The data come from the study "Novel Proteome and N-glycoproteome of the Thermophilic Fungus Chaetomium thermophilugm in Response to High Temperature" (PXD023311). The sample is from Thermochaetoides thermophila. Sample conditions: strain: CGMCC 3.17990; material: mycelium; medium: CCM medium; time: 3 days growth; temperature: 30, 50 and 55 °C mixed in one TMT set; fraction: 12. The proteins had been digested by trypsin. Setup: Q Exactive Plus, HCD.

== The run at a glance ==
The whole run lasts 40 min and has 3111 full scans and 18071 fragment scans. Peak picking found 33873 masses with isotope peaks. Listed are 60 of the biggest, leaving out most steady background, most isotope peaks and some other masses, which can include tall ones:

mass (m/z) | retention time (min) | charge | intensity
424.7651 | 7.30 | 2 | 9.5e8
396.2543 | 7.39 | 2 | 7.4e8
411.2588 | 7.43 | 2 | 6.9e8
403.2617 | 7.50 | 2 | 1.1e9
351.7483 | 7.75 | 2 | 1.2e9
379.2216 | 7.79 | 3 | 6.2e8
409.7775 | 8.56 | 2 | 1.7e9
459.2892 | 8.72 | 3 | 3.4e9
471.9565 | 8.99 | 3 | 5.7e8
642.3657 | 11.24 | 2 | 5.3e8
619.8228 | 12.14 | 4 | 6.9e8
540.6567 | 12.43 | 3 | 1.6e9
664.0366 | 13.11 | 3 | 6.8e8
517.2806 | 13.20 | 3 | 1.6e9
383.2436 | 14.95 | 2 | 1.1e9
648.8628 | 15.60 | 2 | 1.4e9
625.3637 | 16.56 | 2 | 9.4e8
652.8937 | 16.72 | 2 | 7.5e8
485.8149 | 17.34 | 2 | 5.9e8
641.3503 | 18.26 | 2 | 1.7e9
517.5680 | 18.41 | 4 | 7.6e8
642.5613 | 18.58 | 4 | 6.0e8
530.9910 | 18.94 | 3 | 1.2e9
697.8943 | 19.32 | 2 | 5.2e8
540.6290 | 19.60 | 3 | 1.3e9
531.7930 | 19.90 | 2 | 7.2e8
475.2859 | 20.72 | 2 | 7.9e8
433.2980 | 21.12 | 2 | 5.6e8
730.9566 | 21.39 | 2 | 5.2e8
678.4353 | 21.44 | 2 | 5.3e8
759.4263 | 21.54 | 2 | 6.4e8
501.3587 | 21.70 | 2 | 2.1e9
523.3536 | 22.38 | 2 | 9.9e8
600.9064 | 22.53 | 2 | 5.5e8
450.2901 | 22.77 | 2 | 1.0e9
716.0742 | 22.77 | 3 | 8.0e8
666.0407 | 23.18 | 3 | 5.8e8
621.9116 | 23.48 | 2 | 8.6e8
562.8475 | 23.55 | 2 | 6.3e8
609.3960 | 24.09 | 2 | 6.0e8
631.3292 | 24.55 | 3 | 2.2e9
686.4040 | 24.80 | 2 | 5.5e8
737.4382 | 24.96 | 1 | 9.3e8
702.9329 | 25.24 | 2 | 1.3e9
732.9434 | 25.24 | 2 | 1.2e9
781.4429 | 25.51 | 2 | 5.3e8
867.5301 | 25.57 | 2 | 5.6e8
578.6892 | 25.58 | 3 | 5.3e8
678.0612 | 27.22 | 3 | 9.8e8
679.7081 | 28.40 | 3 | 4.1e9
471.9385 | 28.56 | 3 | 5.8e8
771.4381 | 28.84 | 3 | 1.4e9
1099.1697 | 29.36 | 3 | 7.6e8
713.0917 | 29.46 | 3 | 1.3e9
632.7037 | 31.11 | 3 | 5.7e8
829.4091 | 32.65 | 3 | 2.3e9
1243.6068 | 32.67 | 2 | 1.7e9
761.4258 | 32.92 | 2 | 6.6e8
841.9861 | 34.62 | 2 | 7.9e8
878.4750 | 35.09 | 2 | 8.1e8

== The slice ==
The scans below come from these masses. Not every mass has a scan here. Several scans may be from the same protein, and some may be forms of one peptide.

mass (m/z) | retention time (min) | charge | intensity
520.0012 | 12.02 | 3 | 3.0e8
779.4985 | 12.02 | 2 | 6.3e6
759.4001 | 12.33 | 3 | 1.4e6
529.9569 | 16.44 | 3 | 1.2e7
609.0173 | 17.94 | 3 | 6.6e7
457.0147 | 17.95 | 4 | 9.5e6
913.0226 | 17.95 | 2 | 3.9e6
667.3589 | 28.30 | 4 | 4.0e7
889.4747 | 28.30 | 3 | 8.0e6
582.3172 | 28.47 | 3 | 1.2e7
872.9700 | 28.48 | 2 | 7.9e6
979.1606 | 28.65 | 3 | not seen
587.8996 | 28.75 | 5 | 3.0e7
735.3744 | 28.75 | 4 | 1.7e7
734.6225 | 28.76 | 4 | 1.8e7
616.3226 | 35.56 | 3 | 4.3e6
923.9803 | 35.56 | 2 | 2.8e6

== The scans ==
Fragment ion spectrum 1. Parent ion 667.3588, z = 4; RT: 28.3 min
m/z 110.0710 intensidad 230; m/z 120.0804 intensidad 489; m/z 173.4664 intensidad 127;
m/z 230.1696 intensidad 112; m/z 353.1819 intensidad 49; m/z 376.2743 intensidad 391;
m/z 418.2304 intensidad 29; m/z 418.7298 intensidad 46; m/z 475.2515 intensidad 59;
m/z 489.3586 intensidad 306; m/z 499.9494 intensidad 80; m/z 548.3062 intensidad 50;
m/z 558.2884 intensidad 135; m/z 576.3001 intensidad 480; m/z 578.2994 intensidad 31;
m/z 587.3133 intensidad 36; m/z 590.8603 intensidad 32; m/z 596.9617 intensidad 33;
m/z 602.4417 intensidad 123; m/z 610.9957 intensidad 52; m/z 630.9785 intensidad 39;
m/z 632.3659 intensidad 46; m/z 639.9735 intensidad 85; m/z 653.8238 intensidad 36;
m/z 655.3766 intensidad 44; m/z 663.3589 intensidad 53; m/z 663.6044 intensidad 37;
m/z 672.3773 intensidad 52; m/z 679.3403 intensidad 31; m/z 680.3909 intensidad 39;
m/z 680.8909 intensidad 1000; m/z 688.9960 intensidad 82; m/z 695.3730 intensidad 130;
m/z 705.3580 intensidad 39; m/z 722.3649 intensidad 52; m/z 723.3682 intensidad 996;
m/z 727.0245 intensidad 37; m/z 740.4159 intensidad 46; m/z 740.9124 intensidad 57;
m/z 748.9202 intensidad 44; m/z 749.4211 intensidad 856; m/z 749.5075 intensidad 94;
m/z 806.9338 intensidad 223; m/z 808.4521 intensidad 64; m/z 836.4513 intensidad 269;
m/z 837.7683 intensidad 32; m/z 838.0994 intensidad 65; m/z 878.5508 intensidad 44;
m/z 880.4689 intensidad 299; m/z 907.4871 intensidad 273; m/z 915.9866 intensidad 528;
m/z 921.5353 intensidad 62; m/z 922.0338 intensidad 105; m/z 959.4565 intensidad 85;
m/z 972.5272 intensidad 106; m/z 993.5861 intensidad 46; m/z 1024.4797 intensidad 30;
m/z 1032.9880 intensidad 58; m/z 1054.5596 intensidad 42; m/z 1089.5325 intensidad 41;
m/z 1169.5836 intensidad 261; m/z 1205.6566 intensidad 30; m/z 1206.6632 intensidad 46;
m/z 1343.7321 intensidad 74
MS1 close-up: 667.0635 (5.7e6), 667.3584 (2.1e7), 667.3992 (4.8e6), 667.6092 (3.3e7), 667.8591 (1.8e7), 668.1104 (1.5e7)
Matched peaks: 110.0710 = imm(H) | 120.0804 = imm(F) | 230.1696 = intact tag | 376.2743 = y1+ | 418.2304 = b2+ | 475.2515 = b3+ | 489.3586 = y2+ | 499.9494 = y10+++ | 548.3062 = a4+ | 558.2884 = b4-H2O+ | 576.3001 = b4+ | 587.3133 = y12+++ | 596.9617 = b14+++ | 602.4417 = y3+ | 610.9957 = y13+++ | 632.3659 = y8++ | 639.9735 = b15+++ | 653.8238 = b10++ | 672.3773 = y9-NH3++ | 680.8909 = y9++ | 688.9960 = b16+++ | 695.3730 = a5+ | 705.3580 = b5-H2O+ | 723.3682 = b5+ | 740.4159 = y10-H2O++ | 740.9124 = y10-NH3++ | 749.4211 = y10++ | 749.5075 = y4+ | 806.9338 = y11++ | 808.4521 = a6+ | 836.4513 = b6+ | 878.5508 = y5+ | 880.4689 = y12++ | 907.4871 = b7+ | 915.9866 = y13++ | 959.4565 = b15++ | 972.5272 = y14++ | 993.5861 = y6+ | 1024.4797 = b16-NH3++ | 1032.9880 = b16++ | 1054.5596 = b8+ | 1089.5325 = b17++ | 1169.5836 = b9+
Peptide candidates:
#1 (+229.16)-GMGTFIAFDHPNRDEFLIK(+229.16) [0.99]
From: 4-aminobutyrate aminotransferase (CTHT_0025770, G0S677, Chaetomium thermophilum)

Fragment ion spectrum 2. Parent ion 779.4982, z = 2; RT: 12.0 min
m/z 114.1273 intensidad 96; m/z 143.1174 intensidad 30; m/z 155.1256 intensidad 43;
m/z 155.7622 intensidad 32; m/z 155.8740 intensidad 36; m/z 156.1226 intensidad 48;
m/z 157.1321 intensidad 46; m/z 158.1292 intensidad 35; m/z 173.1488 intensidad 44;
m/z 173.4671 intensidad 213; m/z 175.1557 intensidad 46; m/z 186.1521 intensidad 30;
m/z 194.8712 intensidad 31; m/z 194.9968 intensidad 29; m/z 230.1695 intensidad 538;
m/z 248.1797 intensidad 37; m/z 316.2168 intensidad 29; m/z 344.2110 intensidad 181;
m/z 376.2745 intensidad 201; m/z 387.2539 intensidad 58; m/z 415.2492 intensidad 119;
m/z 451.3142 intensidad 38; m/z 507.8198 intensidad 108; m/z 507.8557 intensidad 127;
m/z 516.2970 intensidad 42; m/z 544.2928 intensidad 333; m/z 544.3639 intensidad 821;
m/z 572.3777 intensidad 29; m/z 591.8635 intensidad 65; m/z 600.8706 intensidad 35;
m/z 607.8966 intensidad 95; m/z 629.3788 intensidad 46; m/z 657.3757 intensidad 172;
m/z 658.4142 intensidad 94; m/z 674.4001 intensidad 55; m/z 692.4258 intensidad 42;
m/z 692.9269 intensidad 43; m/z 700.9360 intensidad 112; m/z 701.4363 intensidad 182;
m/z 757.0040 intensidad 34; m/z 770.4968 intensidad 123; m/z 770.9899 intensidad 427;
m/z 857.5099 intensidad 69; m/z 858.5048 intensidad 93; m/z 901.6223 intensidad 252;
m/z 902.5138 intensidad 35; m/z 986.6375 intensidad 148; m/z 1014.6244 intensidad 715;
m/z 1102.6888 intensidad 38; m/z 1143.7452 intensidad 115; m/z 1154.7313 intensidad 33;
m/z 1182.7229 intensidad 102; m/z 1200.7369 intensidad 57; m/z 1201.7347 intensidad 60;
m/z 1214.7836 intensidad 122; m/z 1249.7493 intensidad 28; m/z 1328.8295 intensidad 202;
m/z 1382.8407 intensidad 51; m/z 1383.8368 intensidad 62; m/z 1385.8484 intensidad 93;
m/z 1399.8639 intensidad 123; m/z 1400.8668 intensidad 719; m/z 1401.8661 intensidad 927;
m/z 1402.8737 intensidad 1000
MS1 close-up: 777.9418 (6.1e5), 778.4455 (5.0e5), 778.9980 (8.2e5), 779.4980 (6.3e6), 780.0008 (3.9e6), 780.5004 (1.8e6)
Matched peaks: 230.1695 = intact tag | 316.2168 = a1+ | 344.2110 = b1+ | 376.2745 = y1+ | 387.2539 = a2+ | 415.2492 = b2+ | 451.3142 = y4++ | 507.8198 = b5++ | 507.8557 = y5++ | 516.2970 = a3+ | 544.2928 = b3+ | 544.3639 = y3+ | 572.3777 = y6++ | 591.8635 = b7++ | 607.8966 = y7++ | 629.3788 = a4+ | 657.3757 = b4+ | 770.4968 = p-H2O++ | 770.9899 = p-NH3++ | 901.6223 = y4+ | 986.6375 = a5+ | 1014.6244 = b5+ | 1143.7452 = y6+ | 1154.7313 = a7+ | 1182.7229 = b7+ | 1214.7836 = y7+
Peptide candidates:
#1 (+229.16)-NAELK(+229.16)PAK(+229.16) [0.99]
From: homogentisate 1,2-dioxygenase (CTHT_0044520, G0S946, Chaetomium thermophilum)

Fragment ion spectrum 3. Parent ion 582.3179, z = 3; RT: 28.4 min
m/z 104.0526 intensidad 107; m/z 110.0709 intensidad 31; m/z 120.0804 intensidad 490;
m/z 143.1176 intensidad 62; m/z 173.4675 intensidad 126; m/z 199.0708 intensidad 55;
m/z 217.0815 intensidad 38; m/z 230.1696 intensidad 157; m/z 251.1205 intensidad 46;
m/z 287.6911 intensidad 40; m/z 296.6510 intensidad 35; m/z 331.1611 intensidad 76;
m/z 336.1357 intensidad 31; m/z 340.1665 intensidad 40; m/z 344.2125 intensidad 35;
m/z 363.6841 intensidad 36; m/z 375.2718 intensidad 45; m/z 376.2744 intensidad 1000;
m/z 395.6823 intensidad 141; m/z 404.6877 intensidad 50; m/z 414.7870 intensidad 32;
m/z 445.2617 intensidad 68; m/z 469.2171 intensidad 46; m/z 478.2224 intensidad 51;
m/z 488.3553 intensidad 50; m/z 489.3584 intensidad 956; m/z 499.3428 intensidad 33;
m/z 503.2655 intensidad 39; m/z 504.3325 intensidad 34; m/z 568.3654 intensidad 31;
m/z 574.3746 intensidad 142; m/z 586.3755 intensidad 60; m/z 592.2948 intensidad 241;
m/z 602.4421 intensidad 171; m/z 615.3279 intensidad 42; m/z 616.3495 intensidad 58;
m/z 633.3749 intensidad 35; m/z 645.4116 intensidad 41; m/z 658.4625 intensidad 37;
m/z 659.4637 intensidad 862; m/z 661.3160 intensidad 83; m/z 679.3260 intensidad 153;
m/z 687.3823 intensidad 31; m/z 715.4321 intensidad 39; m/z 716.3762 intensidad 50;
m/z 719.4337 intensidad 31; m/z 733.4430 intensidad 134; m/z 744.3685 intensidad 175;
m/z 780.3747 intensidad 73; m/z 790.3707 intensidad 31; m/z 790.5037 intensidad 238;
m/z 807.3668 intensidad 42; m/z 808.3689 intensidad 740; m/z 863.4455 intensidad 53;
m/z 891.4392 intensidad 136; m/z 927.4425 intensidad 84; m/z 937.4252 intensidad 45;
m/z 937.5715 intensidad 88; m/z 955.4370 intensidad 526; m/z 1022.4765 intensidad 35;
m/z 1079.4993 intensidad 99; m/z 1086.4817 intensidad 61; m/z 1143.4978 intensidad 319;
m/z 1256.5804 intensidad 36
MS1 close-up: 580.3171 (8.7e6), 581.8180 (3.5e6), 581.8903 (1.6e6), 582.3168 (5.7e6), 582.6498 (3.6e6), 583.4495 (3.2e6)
Matched peaks: 104.0526 = imm(M) | 120.0804 = imm(F) | 199.0708 = SE-H2O internal | 217.0815 = SE internal | 230.1696 = intact tag | 336.1357 = FMG internal | 344.2125 = b1+ | 376.2744 = y1+ | 445.2617 = b2+ | 489.3584 = y2+ | 592.2948 = b3+ | 602.4421 = y3+ | 615.3279 = b4-CH4SO+ | 659.4637 = y4+ | 661.3160 = b4-H2O+ | 679.3260 = b4+ | 744.3685 = b5-CH4SO+ | 780.3747 = a5+ | 790.5037 = y5+ | 808.3689 = b5+ | 891.4392 = b6-CH4SO+ | 927.4425 = a6+ | 937.4252 = b6-H2O+ | 937.5715 = y6+ | 955.4370 = b6+ | 1022.4765 = b7-CH4SO+ | 1079.4993 = b8-CH4SO+ | 1086.4817 = b7+ | 1143.4978 = b8+ | 1256.5804 = b9+
Peptide candidates:
#1 (+229.16)-NTM(+15.99)SEFMGLIK(+229.16) [0.99]
From: homogentisate 1,2-dioxygenase (CTHT_0044520, G0S946, Chaetomium thermophilum)
Looks chimeric with: (+229.16)-GVLSFPPAVAPTK(+229.16), 3+, precursor 581.36. Ions: 499.3428 = b3+ | 574.3746 = y3+ | 586.3755 = b4+ | 645.4116 = y4+ | 733.4430 = b5+

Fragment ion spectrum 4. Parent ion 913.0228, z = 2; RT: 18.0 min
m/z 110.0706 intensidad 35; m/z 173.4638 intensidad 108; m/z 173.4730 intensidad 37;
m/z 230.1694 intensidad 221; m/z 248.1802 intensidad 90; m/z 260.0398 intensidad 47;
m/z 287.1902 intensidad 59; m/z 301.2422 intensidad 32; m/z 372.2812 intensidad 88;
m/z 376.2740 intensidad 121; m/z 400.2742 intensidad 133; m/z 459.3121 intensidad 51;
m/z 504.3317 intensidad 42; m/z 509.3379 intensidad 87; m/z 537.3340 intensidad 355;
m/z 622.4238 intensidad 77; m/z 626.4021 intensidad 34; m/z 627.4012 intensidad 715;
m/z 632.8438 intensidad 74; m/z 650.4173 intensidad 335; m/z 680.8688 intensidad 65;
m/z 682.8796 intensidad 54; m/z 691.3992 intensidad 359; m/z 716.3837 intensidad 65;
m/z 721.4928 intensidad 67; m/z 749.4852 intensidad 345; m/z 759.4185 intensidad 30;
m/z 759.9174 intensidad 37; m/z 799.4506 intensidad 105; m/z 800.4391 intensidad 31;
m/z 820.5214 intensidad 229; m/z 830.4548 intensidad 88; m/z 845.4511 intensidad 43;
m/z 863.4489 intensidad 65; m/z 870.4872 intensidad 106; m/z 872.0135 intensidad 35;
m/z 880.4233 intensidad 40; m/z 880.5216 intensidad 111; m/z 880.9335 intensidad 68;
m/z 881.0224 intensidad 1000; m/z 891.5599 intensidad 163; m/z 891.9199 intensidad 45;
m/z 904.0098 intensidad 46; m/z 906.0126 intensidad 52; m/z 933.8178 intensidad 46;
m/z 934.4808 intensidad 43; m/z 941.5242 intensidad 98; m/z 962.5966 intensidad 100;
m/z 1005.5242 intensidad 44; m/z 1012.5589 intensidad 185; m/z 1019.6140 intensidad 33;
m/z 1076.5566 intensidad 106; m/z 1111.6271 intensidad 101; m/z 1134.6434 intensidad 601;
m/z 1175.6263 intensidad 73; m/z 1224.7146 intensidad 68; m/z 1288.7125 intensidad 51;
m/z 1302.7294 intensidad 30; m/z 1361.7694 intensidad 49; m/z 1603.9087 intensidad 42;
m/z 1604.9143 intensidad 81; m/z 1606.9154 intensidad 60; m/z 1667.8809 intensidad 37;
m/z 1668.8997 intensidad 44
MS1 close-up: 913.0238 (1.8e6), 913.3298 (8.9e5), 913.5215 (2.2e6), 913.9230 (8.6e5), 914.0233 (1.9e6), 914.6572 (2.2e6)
Matched peaks: 110.0706 = imm(H) | 230.1694 = intact tag | 287.1902 = b1+ | 372.2812 = a2+ | 376.2740 = y1+ | 400.2742 = b2+ | 459.3121 = y2-CH4SO+ | 509.3379 = a3+ | 537.3340 = b3+ | 622.4238 = a4+ | 627.4012 = y4-CH4SO+ | 650.4173 = b4+ | 691.3992 = y4+ | 716.3837 = b13-H2O++ | 721.4928 = a5+ | 749.4852 = b5+ | 799.4506 = y6-CH4SO+ | 820.5214 = b6+ | 863.4489 = y6+ | 870.4872 = y7-CH4SO+ | 881.0224 = p-CH4SO++ | 891.5599 = b7+ | 904.0098 = p-H2O++ | 934.4808 = y7+ | 941.5242 = y8-CH4SO+ | 962.5966 = b8+ | 1005.5242 = y8+ | 1012.5589 = y9-CH4SO+ | 1019.6140 = b9+ | 1076.5566 = y9+ | 1111.6271 = y10-CH4SO+ | 1134.6434 = b10+ | 1175.6263 = y10+ | 1224.7146 = y11-CH4SO+ | 1288.7125 = y11+ | 1302.7294 = b12+ | 1361.7694 = y12-CH4SO+
Peptide candidates:
#1 (+229.16)-GLHLVAAAGDPAM(+15.99)K(+229.16) [0.99]
From: homogentisate 1,2-dioxygenase (CTHT_0044520, G0S946, Chaetomium thermophilum)

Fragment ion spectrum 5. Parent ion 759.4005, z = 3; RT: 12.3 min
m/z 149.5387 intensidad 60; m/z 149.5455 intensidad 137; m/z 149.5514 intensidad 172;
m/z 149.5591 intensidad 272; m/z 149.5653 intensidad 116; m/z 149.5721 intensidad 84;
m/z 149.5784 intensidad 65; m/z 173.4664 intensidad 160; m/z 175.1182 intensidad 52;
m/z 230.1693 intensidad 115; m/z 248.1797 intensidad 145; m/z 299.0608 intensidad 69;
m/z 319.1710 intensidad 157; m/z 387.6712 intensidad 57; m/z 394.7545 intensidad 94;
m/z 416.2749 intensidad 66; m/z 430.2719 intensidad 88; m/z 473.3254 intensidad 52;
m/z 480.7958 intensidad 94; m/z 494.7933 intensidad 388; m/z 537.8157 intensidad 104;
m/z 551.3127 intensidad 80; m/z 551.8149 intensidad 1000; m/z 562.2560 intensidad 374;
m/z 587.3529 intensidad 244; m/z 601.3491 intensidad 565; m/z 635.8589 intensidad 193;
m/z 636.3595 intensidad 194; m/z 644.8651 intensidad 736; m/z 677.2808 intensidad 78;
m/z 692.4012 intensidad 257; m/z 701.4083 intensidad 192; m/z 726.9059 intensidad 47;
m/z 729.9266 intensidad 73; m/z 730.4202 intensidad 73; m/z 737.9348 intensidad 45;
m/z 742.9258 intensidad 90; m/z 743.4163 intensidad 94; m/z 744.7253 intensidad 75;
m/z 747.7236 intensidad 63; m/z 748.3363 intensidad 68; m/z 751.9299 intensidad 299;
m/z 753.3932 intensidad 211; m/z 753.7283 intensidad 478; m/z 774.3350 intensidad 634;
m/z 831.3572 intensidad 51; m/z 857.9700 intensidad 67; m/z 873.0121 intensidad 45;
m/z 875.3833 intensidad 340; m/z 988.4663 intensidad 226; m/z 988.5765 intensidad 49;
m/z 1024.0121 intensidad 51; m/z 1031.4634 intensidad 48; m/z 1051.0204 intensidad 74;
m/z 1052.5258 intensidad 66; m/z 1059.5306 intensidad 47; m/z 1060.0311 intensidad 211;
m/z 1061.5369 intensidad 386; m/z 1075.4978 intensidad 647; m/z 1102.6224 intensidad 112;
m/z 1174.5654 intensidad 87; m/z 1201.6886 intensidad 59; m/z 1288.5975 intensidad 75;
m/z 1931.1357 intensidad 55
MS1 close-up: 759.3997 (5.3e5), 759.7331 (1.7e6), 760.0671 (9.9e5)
Matched peaks: 175.1182 = y1+ | 230.1693 = intact tag | 319.1710 = y3+ | 387.6712 = y7++ | 394.7545 = b3++ | 430.2719 = b4++ | 494.7933 = b5++ | 551.8149 = b6++ | 562.2560 = y5+ | 601.3491 = b7++ | 635.8589 = b8-H2O++ | 636.3595 = b8-H2O++ 13C | 644.8651 = b8++ | 677.2808 = y6+ | 692.4012 = b9-H2O++ | 701.4083 = b9++ | 742.9258 = b10-H2O++ | 743.4163 = b10-NH3++ | 751.9299 = b10++ | 753.3932 = p-H2O+++ | 753.7283 = p-NH3+++ | 774.3350 = y7+ | 857.9700 = b12++ | 875.3833 = y8+ | 988.4663 = y9+ | 988.5765 = b5+ | 1075.4978 = y10+ | 1102.6224 = b6+ | 1174.5654 = y11+ | 1201.6886 = b7+ | 1288.5975 = y12+
Peptide candidates:
#1 (+229.16)-K(+229.16)NSAENVSLTPDNEGSR [0.99]
From: Uncharacterized protein (CTHT_0040470, G0S9Z7, Chaetomium thermophilum)

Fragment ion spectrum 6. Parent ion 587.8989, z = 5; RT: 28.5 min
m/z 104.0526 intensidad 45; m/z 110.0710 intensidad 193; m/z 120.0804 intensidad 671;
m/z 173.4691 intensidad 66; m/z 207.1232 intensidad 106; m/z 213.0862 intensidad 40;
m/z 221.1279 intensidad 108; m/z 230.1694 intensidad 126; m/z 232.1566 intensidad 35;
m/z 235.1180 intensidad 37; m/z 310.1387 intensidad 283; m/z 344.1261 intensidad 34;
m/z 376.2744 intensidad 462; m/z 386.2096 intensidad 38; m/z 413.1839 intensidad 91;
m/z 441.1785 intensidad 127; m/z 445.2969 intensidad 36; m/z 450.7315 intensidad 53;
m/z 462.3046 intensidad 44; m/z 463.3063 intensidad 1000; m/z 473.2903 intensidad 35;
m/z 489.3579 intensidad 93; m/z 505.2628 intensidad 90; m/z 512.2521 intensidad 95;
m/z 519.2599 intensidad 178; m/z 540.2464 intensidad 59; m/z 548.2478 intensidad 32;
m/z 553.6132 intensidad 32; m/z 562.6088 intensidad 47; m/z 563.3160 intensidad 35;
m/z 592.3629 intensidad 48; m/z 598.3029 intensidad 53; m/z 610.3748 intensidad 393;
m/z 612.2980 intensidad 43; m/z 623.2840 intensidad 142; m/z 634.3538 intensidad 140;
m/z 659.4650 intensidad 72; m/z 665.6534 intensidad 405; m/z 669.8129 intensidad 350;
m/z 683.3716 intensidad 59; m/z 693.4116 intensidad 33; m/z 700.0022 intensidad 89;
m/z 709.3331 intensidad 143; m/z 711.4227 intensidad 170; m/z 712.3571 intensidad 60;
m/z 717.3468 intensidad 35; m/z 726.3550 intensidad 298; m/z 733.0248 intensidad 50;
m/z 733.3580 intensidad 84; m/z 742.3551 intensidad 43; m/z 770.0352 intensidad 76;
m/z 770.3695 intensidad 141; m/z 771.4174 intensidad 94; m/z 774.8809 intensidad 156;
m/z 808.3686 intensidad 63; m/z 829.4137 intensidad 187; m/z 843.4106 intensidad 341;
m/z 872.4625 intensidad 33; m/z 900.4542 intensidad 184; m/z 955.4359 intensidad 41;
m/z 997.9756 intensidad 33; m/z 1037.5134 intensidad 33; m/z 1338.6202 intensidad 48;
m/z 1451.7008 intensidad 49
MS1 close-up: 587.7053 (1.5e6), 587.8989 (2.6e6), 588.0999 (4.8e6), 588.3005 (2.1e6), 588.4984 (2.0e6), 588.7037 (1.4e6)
Matched peaks: 104.0526 = imm(M) | 110.0710 = imm(H) | 120.0804 = imm(F) | 207.1232 = PH-CO internal | 213.0862 = PD internal | 230.1694 = intact tag | 232.1566 = y2++ | 235.1180 = PH internal | 310.1387 = PPD internal | 344.1261 = PDM internal | 376.2744 = y1+ | 386.2096 = b4++ | 441.1785 = PPDM internal | 445.2969 = y2-H2O+ | 450.7315 = b5++ | 463.3063 = y2+ | 512.2521 = WDLP internal | 519.2599 = b6++ | 540.2464 = PPDMV internal | 562.6088 = b11+++ | 563.3160 = b2+ | 592.3629 = y3-H2O+ | 610.3748 = y3+ | 612.2980 = b7++ | 634.3538 = b3+ | 665.6534 = b14+++ | 669.8129 = b8++ | 693.4116 = y4-H2O+ | 709.3331 = b15+++ | 711.4227 = y4+ | 717.3468 = b9-H2O++ | 726.3550 = b9++ | 742.3551 = b16+++ | 771.4174 = b4+ | 774.8809 = b10++ | 843.4106 = b11++ | 872.4625 = a5+ | 900.4542 = b5+ | 997.9756 = b14++ | 1037.5134 = b6+ | 1338.6202 = b8+ | 1451.7008 = b9+
Peptide candidates:
#1 (+229.16)-FWAHEHWDLPHPPDMVTFSK(+229.16) [0.99]
From: 4-aminobutyrate aminotransferase (CTHT_0025770, G0S677, Chaetomium thermophilum)

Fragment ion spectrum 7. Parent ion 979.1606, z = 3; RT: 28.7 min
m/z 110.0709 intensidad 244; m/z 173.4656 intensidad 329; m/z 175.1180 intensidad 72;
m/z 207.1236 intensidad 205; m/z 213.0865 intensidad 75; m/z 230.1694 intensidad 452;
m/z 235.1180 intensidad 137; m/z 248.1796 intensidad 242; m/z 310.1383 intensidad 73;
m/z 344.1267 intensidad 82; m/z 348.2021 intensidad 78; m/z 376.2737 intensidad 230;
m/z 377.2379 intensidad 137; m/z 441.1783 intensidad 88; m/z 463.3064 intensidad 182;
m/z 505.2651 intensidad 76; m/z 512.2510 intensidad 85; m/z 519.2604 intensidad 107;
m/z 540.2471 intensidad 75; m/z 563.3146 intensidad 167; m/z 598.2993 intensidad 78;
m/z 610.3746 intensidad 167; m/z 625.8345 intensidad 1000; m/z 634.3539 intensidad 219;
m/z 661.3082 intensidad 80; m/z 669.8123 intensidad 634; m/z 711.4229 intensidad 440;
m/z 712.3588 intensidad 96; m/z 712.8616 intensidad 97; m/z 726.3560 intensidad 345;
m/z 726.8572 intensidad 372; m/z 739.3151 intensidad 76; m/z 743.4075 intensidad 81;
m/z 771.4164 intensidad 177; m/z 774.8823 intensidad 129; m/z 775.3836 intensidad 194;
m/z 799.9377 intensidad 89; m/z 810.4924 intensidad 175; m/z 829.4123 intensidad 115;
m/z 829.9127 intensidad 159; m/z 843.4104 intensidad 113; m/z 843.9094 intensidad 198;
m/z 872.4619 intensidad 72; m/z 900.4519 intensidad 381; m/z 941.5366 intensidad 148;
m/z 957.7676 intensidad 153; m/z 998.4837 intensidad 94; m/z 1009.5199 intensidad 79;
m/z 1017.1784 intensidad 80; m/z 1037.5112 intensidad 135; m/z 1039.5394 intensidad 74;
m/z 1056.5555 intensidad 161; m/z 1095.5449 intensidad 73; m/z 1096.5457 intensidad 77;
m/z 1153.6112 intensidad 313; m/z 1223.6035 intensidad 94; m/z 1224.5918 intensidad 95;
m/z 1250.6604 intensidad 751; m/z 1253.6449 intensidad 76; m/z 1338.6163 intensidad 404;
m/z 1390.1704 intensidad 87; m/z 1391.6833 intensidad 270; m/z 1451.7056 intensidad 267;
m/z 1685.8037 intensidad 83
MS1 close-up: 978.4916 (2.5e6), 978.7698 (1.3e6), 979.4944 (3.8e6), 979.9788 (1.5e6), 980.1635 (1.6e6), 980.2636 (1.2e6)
The same neutral mass as scan 6, at another charge and at about the same time. Shared peaks include scan 6's b9+, b9++, b10++, b11++, y1+, y2+, y3+ and y4+.
Matched peaks: 110.0709 = imm(H) | 207.1236 = PH-CO internal | 213.0865 = PD internal | 230.1694 = intact tag | 235.1180 = PH internal | 310.1383 = PPD internal | 344.1267 = PDM internal | 348.2021 = LPH internal | 376.2737 = y1+ | 377.2379 = b1+ | 441.1783 = PPDM internal | 463.3064 = y2+ | 512.2510 = WDLP internal | 519.2604 = b6++ | 540.2471 = PPDMV internal | 563.3146 = b2+ | 610.3746 = y3+ | 625.8345 = y9++ | 634.3539 = b3+ | 669.8123 = b8++ | 711.4229 = y4+ | 726.3560 = b9++ | 726.8572 = b9++ 13C | 771.4164 = b4+ | 774.8823 = b10++ | 775.3836 = b10++ 13C | 810.4924 = y5+ | 843.4104 = b11++ | 843.9094 = b11++ 13C | 872.4619 = a5+ | 900.4519 = b5+ | 941.5366 = y6+ | 1009.5199 = y15-H2O++ | 1037.5112 = b6+ | 1039.5394 = y7-NH3+ | 1056.5555 = y7+ | 1153.6112 = y8+ | 1223.6035 = b7+ | 1250.6604 = y9+ | 1338.6163 = b8+ | 1451.7056 = b9+ | 1685.8037 = b11+
Peptide candidates:
#1 (+229.16)-FWAHEHWDLPHPPDMVTFSK(+229.16) [0.99]
From: 4-aminobutyrate aminotransferase (CTHT_0025770, G0S677, Chaetomium thermophilum)

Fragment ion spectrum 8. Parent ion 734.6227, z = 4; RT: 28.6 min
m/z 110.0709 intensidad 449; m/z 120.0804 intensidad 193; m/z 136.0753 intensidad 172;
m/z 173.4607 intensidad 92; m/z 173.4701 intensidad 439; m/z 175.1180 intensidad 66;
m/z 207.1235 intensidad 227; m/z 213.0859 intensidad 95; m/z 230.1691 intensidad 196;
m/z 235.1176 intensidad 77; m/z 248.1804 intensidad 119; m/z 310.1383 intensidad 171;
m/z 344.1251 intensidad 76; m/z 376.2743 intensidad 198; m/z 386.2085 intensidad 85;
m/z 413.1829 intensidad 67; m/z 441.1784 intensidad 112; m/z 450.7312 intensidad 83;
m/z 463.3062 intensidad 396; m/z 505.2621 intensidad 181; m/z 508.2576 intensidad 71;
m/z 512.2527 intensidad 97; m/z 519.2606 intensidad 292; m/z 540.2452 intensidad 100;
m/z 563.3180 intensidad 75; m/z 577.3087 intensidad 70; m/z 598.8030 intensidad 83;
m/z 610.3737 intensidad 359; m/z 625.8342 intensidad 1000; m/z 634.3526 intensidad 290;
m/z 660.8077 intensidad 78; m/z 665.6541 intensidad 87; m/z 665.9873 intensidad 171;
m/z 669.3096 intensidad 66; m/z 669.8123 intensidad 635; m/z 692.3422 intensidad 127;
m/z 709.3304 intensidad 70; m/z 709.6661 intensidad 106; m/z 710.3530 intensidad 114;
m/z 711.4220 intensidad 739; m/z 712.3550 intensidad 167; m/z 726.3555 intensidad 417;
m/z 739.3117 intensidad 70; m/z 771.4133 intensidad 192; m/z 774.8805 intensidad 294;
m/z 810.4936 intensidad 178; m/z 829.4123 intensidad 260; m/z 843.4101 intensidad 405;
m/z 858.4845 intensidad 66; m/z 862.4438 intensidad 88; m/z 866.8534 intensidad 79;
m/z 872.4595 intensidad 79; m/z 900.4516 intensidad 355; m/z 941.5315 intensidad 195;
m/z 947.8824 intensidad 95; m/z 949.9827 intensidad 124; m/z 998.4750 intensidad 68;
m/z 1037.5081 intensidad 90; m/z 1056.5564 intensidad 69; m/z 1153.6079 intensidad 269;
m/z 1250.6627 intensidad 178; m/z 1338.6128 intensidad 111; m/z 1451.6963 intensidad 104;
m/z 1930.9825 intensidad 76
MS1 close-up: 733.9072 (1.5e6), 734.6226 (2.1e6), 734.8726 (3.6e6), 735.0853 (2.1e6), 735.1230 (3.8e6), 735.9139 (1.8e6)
The same neutral mass as scan 7, in a different charge state and at about the same time. Recurring here: that scan's y3+, y4+, y5+, y6+, y7+, y8+, y9+ and y9++.
Matched peaks: 110.0709 = imm(H) | 120.0804 = imm(F) | 207.1235 = PH-CO internal | 213.0859 = PD internal | 230.1691 = intact tag | 235.1176 = PH internal | 310.1383 = PPD internal | 344.1251 = PDM internal | 376.2743 = y1+ | 386.2085 = b4++ | 441.1784 = PPDM internal | 450.7312 = b5++ | 463.3062 = y2+ | 512.2527 = WDLP internal | 519.2606 = b6++ | 540.2452 = PPDMV internal | 563.3180 = b2+ | 577.3087 = y8++ | 610.3737 = y3+ | 625.8342 = y9++ | 634.3526 = b3+ | 660.8077 = b8-H2O++ | 665.6541 = b14+++ | 665.9873 = b14+++ 13C | 669.8123 = b8++ | 709.3304 = b15+++ | 709.6661 = b15+++ 13C | 711.4220 = y4+ | 726.3555 = b9++ | 771.4133 = b4+ | 774.8805 = b10++ | 810.4936 = y5+ | 843.4101 = b11++ | 872.4595 = a5+ | 900.4516 = b5+ | 941.5315 = y6+ | 949.9827 = y14++ | 1037.5081 = b6+ | 1056.5564 = y7+ | 1153.6079 = y8+ | 1250.6627 = y9+ | 1338.6128 = b8+ | 1451.6963 = b9+
Peptide candidates:
#1 (+229.16)-FWAHEHWDLPHPPDMVTFSK(+229.16) [0.99]
From: 4-aminobutyrate aminotransferase (CTHT_0025770, G0S677, Chaetomium thermophilum)

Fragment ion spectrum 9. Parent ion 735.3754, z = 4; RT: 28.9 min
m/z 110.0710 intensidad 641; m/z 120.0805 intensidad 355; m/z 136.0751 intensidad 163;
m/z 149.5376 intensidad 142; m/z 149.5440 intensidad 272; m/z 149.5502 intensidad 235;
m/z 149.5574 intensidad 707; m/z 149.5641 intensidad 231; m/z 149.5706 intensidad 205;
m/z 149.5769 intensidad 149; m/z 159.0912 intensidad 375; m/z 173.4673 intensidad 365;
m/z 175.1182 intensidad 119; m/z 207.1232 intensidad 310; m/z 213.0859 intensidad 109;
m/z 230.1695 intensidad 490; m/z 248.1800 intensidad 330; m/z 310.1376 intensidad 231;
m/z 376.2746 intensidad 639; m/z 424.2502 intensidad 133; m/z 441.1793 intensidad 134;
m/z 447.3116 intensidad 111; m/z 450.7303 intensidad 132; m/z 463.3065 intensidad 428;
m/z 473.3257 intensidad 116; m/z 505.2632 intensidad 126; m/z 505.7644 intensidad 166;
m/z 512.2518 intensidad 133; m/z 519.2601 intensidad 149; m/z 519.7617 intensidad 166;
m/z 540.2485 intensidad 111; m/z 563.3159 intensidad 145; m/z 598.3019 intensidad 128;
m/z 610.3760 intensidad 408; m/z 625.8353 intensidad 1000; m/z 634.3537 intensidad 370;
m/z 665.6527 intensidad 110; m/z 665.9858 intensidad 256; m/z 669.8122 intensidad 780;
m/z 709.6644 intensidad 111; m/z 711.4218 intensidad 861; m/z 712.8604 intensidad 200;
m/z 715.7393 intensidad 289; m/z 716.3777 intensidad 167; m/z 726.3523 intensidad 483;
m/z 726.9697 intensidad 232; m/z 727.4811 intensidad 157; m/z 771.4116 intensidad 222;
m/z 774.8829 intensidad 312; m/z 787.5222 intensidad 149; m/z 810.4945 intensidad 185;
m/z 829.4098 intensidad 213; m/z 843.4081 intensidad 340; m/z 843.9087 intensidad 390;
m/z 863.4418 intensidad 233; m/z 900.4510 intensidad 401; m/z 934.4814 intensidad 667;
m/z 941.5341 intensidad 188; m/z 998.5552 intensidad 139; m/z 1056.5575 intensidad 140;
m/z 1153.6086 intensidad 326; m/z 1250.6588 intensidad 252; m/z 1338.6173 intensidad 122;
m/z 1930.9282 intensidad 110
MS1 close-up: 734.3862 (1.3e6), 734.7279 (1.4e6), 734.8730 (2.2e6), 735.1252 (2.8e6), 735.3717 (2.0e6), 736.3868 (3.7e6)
Matched peaks: 110.0710 = imm(H) | 120.0805 = imm(F) | 159.0912 = imm(W) | 213.0859 = PD internal | 230.1695 = intact tag | 310.1376 = PPD internal | 376.2746 = y1+ | 441.1793 = PPDM internal | 450.7303 = b5++ | 463.3065 = y2+ | 512.2518 = WDLP internal | 519.2601 = b6++ | 519.7617 = b6++ 13C | 540.2485 = PPDMV internal | 563.3159 = b2+ | 610.3760 = y3+ | 625.8353 = y9++ | 634.3537 = b3+ | 665.6527 = b14+++ | 665.9858 = b14+++ 13C | 669.8122 = b8++ | 711.4218 = y4+ | 726.3523 = b9++ | 771.4116 = b4+ | 774.8829 = b10++ | 810.4945 = y5+ | 843.4081 = b11++ | 843.9087 = b11++ 13C | 900.4510 = b5+ | 941.5341 = y6+ | 1056.5575 = y7+ | 1153.6086 = y8+ | 1250.6588 = y9+ | 1338.6173 = b8+
Peptide candidates:
#1 (+229.16)-FWAHEHWDLPHPPDMVTFSK(+229.16) via the M+3 peak [0.99]
From: 4-aminobutyrate aminotransferase (CTHT_0025770, G0S677, Chaetomium thermophilum)

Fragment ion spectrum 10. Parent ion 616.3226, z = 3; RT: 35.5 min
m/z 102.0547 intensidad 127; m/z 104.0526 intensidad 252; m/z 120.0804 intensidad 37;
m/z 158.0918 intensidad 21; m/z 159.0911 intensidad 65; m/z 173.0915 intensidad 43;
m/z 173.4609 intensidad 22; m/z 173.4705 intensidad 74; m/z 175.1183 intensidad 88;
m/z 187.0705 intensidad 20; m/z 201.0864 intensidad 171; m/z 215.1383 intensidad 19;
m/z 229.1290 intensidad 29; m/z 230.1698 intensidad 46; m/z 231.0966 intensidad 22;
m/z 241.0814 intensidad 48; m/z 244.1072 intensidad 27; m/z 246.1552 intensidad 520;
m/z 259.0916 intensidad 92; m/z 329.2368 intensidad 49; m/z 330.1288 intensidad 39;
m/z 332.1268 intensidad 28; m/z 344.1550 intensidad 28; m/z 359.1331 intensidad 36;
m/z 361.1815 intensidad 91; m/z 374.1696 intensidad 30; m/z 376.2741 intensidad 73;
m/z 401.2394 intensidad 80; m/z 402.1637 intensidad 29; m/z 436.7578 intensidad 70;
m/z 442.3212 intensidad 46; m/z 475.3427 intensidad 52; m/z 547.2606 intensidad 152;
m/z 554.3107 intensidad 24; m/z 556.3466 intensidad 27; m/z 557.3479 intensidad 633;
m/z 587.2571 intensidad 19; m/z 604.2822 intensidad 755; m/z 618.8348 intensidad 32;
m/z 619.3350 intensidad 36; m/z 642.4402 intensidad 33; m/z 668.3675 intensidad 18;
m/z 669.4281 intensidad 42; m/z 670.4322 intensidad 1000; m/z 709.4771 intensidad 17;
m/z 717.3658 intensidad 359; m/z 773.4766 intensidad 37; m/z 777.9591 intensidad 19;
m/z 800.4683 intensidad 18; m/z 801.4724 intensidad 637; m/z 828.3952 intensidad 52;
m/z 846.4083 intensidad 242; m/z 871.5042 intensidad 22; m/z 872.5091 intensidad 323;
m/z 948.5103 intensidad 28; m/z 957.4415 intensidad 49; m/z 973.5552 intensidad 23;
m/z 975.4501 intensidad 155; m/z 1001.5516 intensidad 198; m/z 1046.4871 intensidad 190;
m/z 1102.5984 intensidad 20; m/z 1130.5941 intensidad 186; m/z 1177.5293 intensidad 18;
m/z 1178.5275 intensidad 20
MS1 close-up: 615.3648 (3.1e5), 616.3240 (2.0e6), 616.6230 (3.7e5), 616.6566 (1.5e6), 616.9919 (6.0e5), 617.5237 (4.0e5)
Matched peaks: 102.0547 = imm(E) | 104.0526 = imm(M) | 158.0918 = y1-NH3+ | 159.0911 = imm(W) | 173.0915 = AE-CO internal | 175.1183 = y1+ | 187.0705 = DA internal | 201.0864 = AE internal | 229.1290 = y2-NH3+ | 230.1698 = intact tag | 231.0966 = EE-CO internal | 241.0814 = EE-H2O internal | 244.1072 = GW internal | 246.1552 = y2+ | 259.0916 = EE internal | 329.2368 = b1+ | 330.1288 = AEE internal | 332.1268 = MAE internal | 344.1550 = y3-NH3+ | 359.1331 = GWD internal | 361.1815 = y3+ | 442.3212 = b2+ | 547.2606 = y4+ | 557.3479 = b3+ | 587.2571 = y5-NH3+ | 604.2822 = y5+ | 642.4402 = a4+ | 670.4322 = b4+ | 717.3658 = y6+ | 773.4766 = a5+ | 801.4724 = b5+ | 828.3952 = y7-H2O+ | 846.4083 = y7+ | 872.5091 = b6+ | 957.4415 = y8-H2O+ | 973.5552 = a7+ | 975.4501 = y8+ | 1001.5516 = b7+ | 1046.4871 = y9+ | 1102.5984 = a8+ | 1130.5941 = b8+ | 1177.5293 = y10+ | 1178.5275 = y10+ 13C
Peptide candidates:
#1 (+229.16)-VIDIMAEELGWDAR [0.99]
From: glycerol-3-phosphate dehydrogenase (CTHT_0001210, G0RZ04, Chaetomium thermophilum)

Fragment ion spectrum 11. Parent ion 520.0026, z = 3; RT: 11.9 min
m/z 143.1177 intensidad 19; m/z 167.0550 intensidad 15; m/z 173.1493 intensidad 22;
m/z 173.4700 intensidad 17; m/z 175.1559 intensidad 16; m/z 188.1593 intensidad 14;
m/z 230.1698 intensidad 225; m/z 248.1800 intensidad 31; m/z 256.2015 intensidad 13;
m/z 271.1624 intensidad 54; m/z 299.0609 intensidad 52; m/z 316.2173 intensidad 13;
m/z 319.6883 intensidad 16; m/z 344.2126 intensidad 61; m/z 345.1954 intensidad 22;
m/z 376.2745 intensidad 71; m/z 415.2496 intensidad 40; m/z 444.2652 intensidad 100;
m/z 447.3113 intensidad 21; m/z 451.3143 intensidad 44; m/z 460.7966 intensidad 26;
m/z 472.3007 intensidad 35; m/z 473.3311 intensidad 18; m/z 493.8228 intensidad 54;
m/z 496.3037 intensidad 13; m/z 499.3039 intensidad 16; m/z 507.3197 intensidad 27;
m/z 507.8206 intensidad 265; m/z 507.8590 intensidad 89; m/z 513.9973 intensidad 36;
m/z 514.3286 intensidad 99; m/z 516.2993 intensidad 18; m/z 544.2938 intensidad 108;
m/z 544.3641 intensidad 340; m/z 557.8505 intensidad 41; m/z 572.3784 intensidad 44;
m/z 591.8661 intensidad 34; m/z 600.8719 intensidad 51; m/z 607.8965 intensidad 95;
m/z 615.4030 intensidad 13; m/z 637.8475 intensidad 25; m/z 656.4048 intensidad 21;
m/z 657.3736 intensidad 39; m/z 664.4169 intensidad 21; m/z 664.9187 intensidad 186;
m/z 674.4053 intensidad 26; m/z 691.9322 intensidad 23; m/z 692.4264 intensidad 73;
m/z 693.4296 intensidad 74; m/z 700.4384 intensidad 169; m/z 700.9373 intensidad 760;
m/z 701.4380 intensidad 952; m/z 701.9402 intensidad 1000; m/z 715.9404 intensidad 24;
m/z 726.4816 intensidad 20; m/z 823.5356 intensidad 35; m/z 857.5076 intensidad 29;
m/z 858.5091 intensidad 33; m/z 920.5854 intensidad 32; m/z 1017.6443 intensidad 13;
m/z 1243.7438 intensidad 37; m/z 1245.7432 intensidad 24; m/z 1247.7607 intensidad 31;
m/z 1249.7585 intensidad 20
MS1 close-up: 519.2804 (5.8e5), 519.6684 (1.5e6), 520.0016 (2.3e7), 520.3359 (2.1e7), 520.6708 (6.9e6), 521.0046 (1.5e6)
Same neutral mass as scan 2, at another charge and at about the same time. Shared peaks include that scan's b5++, b7++, y1+, y3+, y4++, y5++, y6++ and y7++.
Matched peaks: 230.1698 = intact tag | 316.2173 = a1+ | 344.2126 = b1+ | 376.2745 = y1+ | 415.2496 = b2+ | 447.3113 = y2+ | 451.3143 = y4++ | 499.3039 = b5-NH3++ | 507.8206 = b5++ | 507.8590 = y5++ | 513.9973 = p-H2O+++ | 514.3286 = p-NH3+++ | 516.2993 = a3+ | 544.2938 = b3+ | 544.3641 = y3+ | 572.3784 = y6++ | 591.8661 = b7++ | 607.8965 = y7++ | 657.3736 = b4+
Peptide candidates:
#1 (+229.16)-NAELK(+229.16)PAK(+229.16) [0.99]
From: homogentisate 1,2-dioxygenase (CTHT_0044520, G0S946, Chaetomium thermophilum)
Looks chimeric with: (+229.16)-DVPPPPPK(+229.16)PR, 3+, precursor 519.99. Ions: 444.2652 = b2+ | 726.4816 = y4+ | 823.5356 = y5+ | 920.5854 = y6+ | 1017.6443 = y7+

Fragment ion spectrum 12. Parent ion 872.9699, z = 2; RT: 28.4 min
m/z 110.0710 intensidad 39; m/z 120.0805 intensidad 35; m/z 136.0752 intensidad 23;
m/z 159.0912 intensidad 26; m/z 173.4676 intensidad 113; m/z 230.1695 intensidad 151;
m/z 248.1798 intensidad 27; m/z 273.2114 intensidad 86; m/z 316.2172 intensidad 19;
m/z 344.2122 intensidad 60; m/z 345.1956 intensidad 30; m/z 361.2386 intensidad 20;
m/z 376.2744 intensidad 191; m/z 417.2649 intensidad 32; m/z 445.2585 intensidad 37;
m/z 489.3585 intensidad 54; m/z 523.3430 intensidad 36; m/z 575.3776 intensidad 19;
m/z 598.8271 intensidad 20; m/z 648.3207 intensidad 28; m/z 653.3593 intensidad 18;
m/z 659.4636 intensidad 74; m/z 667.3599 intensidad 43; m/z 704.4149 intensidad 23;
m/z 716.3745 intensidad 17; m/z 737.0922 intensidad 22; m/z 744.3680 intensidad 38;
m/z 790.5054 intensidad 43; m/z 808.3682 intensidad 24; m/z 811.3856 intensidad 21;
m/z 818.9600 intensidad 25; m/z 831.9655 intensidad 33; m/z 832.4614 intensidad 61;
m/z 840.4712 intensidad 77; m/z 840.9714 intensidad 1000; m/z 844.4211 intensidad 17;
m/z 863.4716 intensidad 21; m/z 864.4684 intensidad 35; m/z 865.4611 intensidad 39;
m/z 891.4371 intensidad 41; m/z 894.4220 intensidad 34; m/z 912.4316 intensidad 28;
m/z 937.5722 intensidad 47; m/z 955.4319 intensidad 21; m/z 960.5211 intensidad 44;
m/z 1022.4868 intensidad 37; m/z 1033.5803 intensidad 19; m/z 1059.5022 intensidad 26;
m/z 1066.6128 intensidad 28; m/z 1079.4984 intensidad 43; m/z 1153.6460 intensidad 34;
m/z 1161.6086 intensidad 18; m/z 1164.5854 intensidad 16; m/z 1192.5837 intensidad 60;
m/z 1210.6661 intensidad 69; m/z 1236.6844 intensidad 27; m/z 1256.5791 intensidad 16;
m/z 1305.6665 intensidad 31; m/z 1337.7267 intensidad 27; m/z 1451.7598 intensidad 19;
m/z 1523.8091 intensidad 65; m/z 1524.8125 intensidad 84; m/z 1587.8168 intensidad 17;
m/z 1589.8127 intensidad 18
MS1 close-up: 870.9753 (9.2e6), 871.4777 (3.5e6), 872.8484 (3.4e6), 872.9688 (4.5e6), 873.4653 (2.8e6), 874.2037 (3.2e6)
Same neutral mass as scan 3, in a different charge state and at about the same time. The peaks in common include that scan's b5+, b6+, b9+, y1+, y2+, y4+, y5+ and y6+.
Matched peaks: 120.0805 = imm(F) | 230.1695 = intact tag | 316.2172 = a1+ | 344.2122 = b1+ | 376.2744 = y1+ | 417.2649 = a2+ | 445.2585 = b2+ | 489.3585 = y2+ | 659.4636 = y4+ | 744.3680 = b5-CH4SO+ | 790.5054 = y5+ | 808.3682 = b5+ | 840.9714 = p-CH4SO++ | 891.4371 = b6-CH4SO+ | 937.5722 = y6+ | 955.4319 = b6+ | 1066.6128 = y7+ | 1079.4984 = b8-CH4SO+ | 1153.6460 = y8+ | 1192.5837 = b9-CH4SO+ | 1236.6844 = y9-CH4SO+ | 1256.5791 = b9+ | 1305.6665 = b10-CH4SO+ | 1337.7267 = y10-CH4SO+
Peptide candidates:
#1 (+229.16)-NTM(+15.99)SEFMGLIK(+229.16) [0.99]
From: homogentisate 1,2-dioxygenase (CTHT_0044520, G0S946, Chaetomium thermophilum)

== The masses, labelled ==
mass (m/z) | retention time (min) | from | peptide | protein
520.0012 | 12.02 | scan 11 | (+229.16)-NAELK(+229.16)PAK(+229.16) | homogentisate 1,2-dioxygenase (G0S946)
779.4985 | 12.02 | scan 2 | (+229.16)-NAELK(+229.16)PAK(+229.16) | homogentisate 1,2-dioxygenase (G0S946)
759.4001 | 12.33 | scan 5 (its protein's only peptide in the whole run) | (+229.16)-K(+229.16)NSAENVSLTPDNEGSR | Uncharacterized protein (G0S9Z7) (rests on one peptide)
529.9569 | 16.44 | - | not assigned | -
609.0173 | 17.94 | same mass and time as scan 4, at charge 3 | (+229.16)-GLHLVAAAGDPAM(+15.99)K(+229.16) | homogentisate 1,2-dioxygenase (G0S946)
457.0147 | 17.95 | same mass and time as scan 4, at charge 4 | (+229.16)-GLHLVAAAGDPAM(+15.99)K(+229.16) | homogentisate 1,2-dioxygenase (G0S946)
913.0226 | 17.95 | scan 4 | (+229.16)-GLHLVAAAGDPAM(+15.99)K(+229.16) | homogentisate 1,2-dioxygenase (G0S946)
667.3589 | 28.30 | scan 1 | (+229.16)-GMGTFIAFDHPNRDEFLIK(+229.16) | 4-aminobutyrate aminotransferase (G0S677)
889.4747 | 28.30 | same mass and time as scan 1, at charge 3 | (+229.16)-GMGTFIAFDHPNRDEFLIK(+229.16) | 4-aminobutyrate aminotransferase (G0S677)
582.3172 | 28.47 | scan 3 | (+229.16)-NTM(+15.99)SEFMGLIK(+229.16) | homogentisate 1,2-dioxygenase (G0S946)
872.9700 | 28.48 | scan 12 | (+229.16)-NTM(+15.99)SEFMGLIK(+229.16) | homogentisate 1,2-dioxygenase (G0S946)
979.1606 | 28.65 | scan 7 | (+229.16)-FWAHEHWDLPHPPDMVTFSK(+229.16) | 4-aminobutyrate aminotransferase (G0S677)
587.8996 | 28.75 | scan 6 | (+229.16)-FWAHEHWDLPHPPDMVTFSK(+229.16) | 4-aminobutyrate aminotransferase (G0S677)
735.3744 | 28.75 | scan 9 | (+229.16)-FWAHEHWDLPHPPDMVTFSK(+229.16) via the M+3 peak | 4-aminobutyrate aminotransferase (G0S677)
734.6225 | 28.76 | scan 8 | (+229.16)-FWAHEHWDLPHPPDMVTFSK(+229.16) | 4-aminobutyrate aminotransferase (G0S677)
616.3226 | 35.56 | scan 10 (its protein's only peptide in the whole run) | (+229.16)-VIDIMAEELGWDAR | glycerol-3-phosphate dehydrogenase (G0RZ04) (rests on one peptide)
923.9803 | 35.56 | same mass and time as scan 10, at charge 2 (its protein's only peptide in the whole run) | (+229.16)-VIDIMAEELGWDAR | glycerol-3-phosphate dehydrogenase (G0RZ04) (rests on one peptide)

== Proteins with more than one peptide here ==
- Scans 1, 6, 7, 8 and 9: 2 peptides of 4-aminobutyrate aminotransferase (CTHT_0025770, G0S677, Chaetomium thermophilum). These scans cover residues 345-364 and 445-463 of its 506 residues.
- Scans 2, 3, 4, 11 and 12: 3 peptides of homogentisate 1,2-dioxygenase (CTHT_0044520, G0S946, Chaetomium thermophilum). These scans cover residues 125-138, 357-367 and 406-413 of its 471 residues.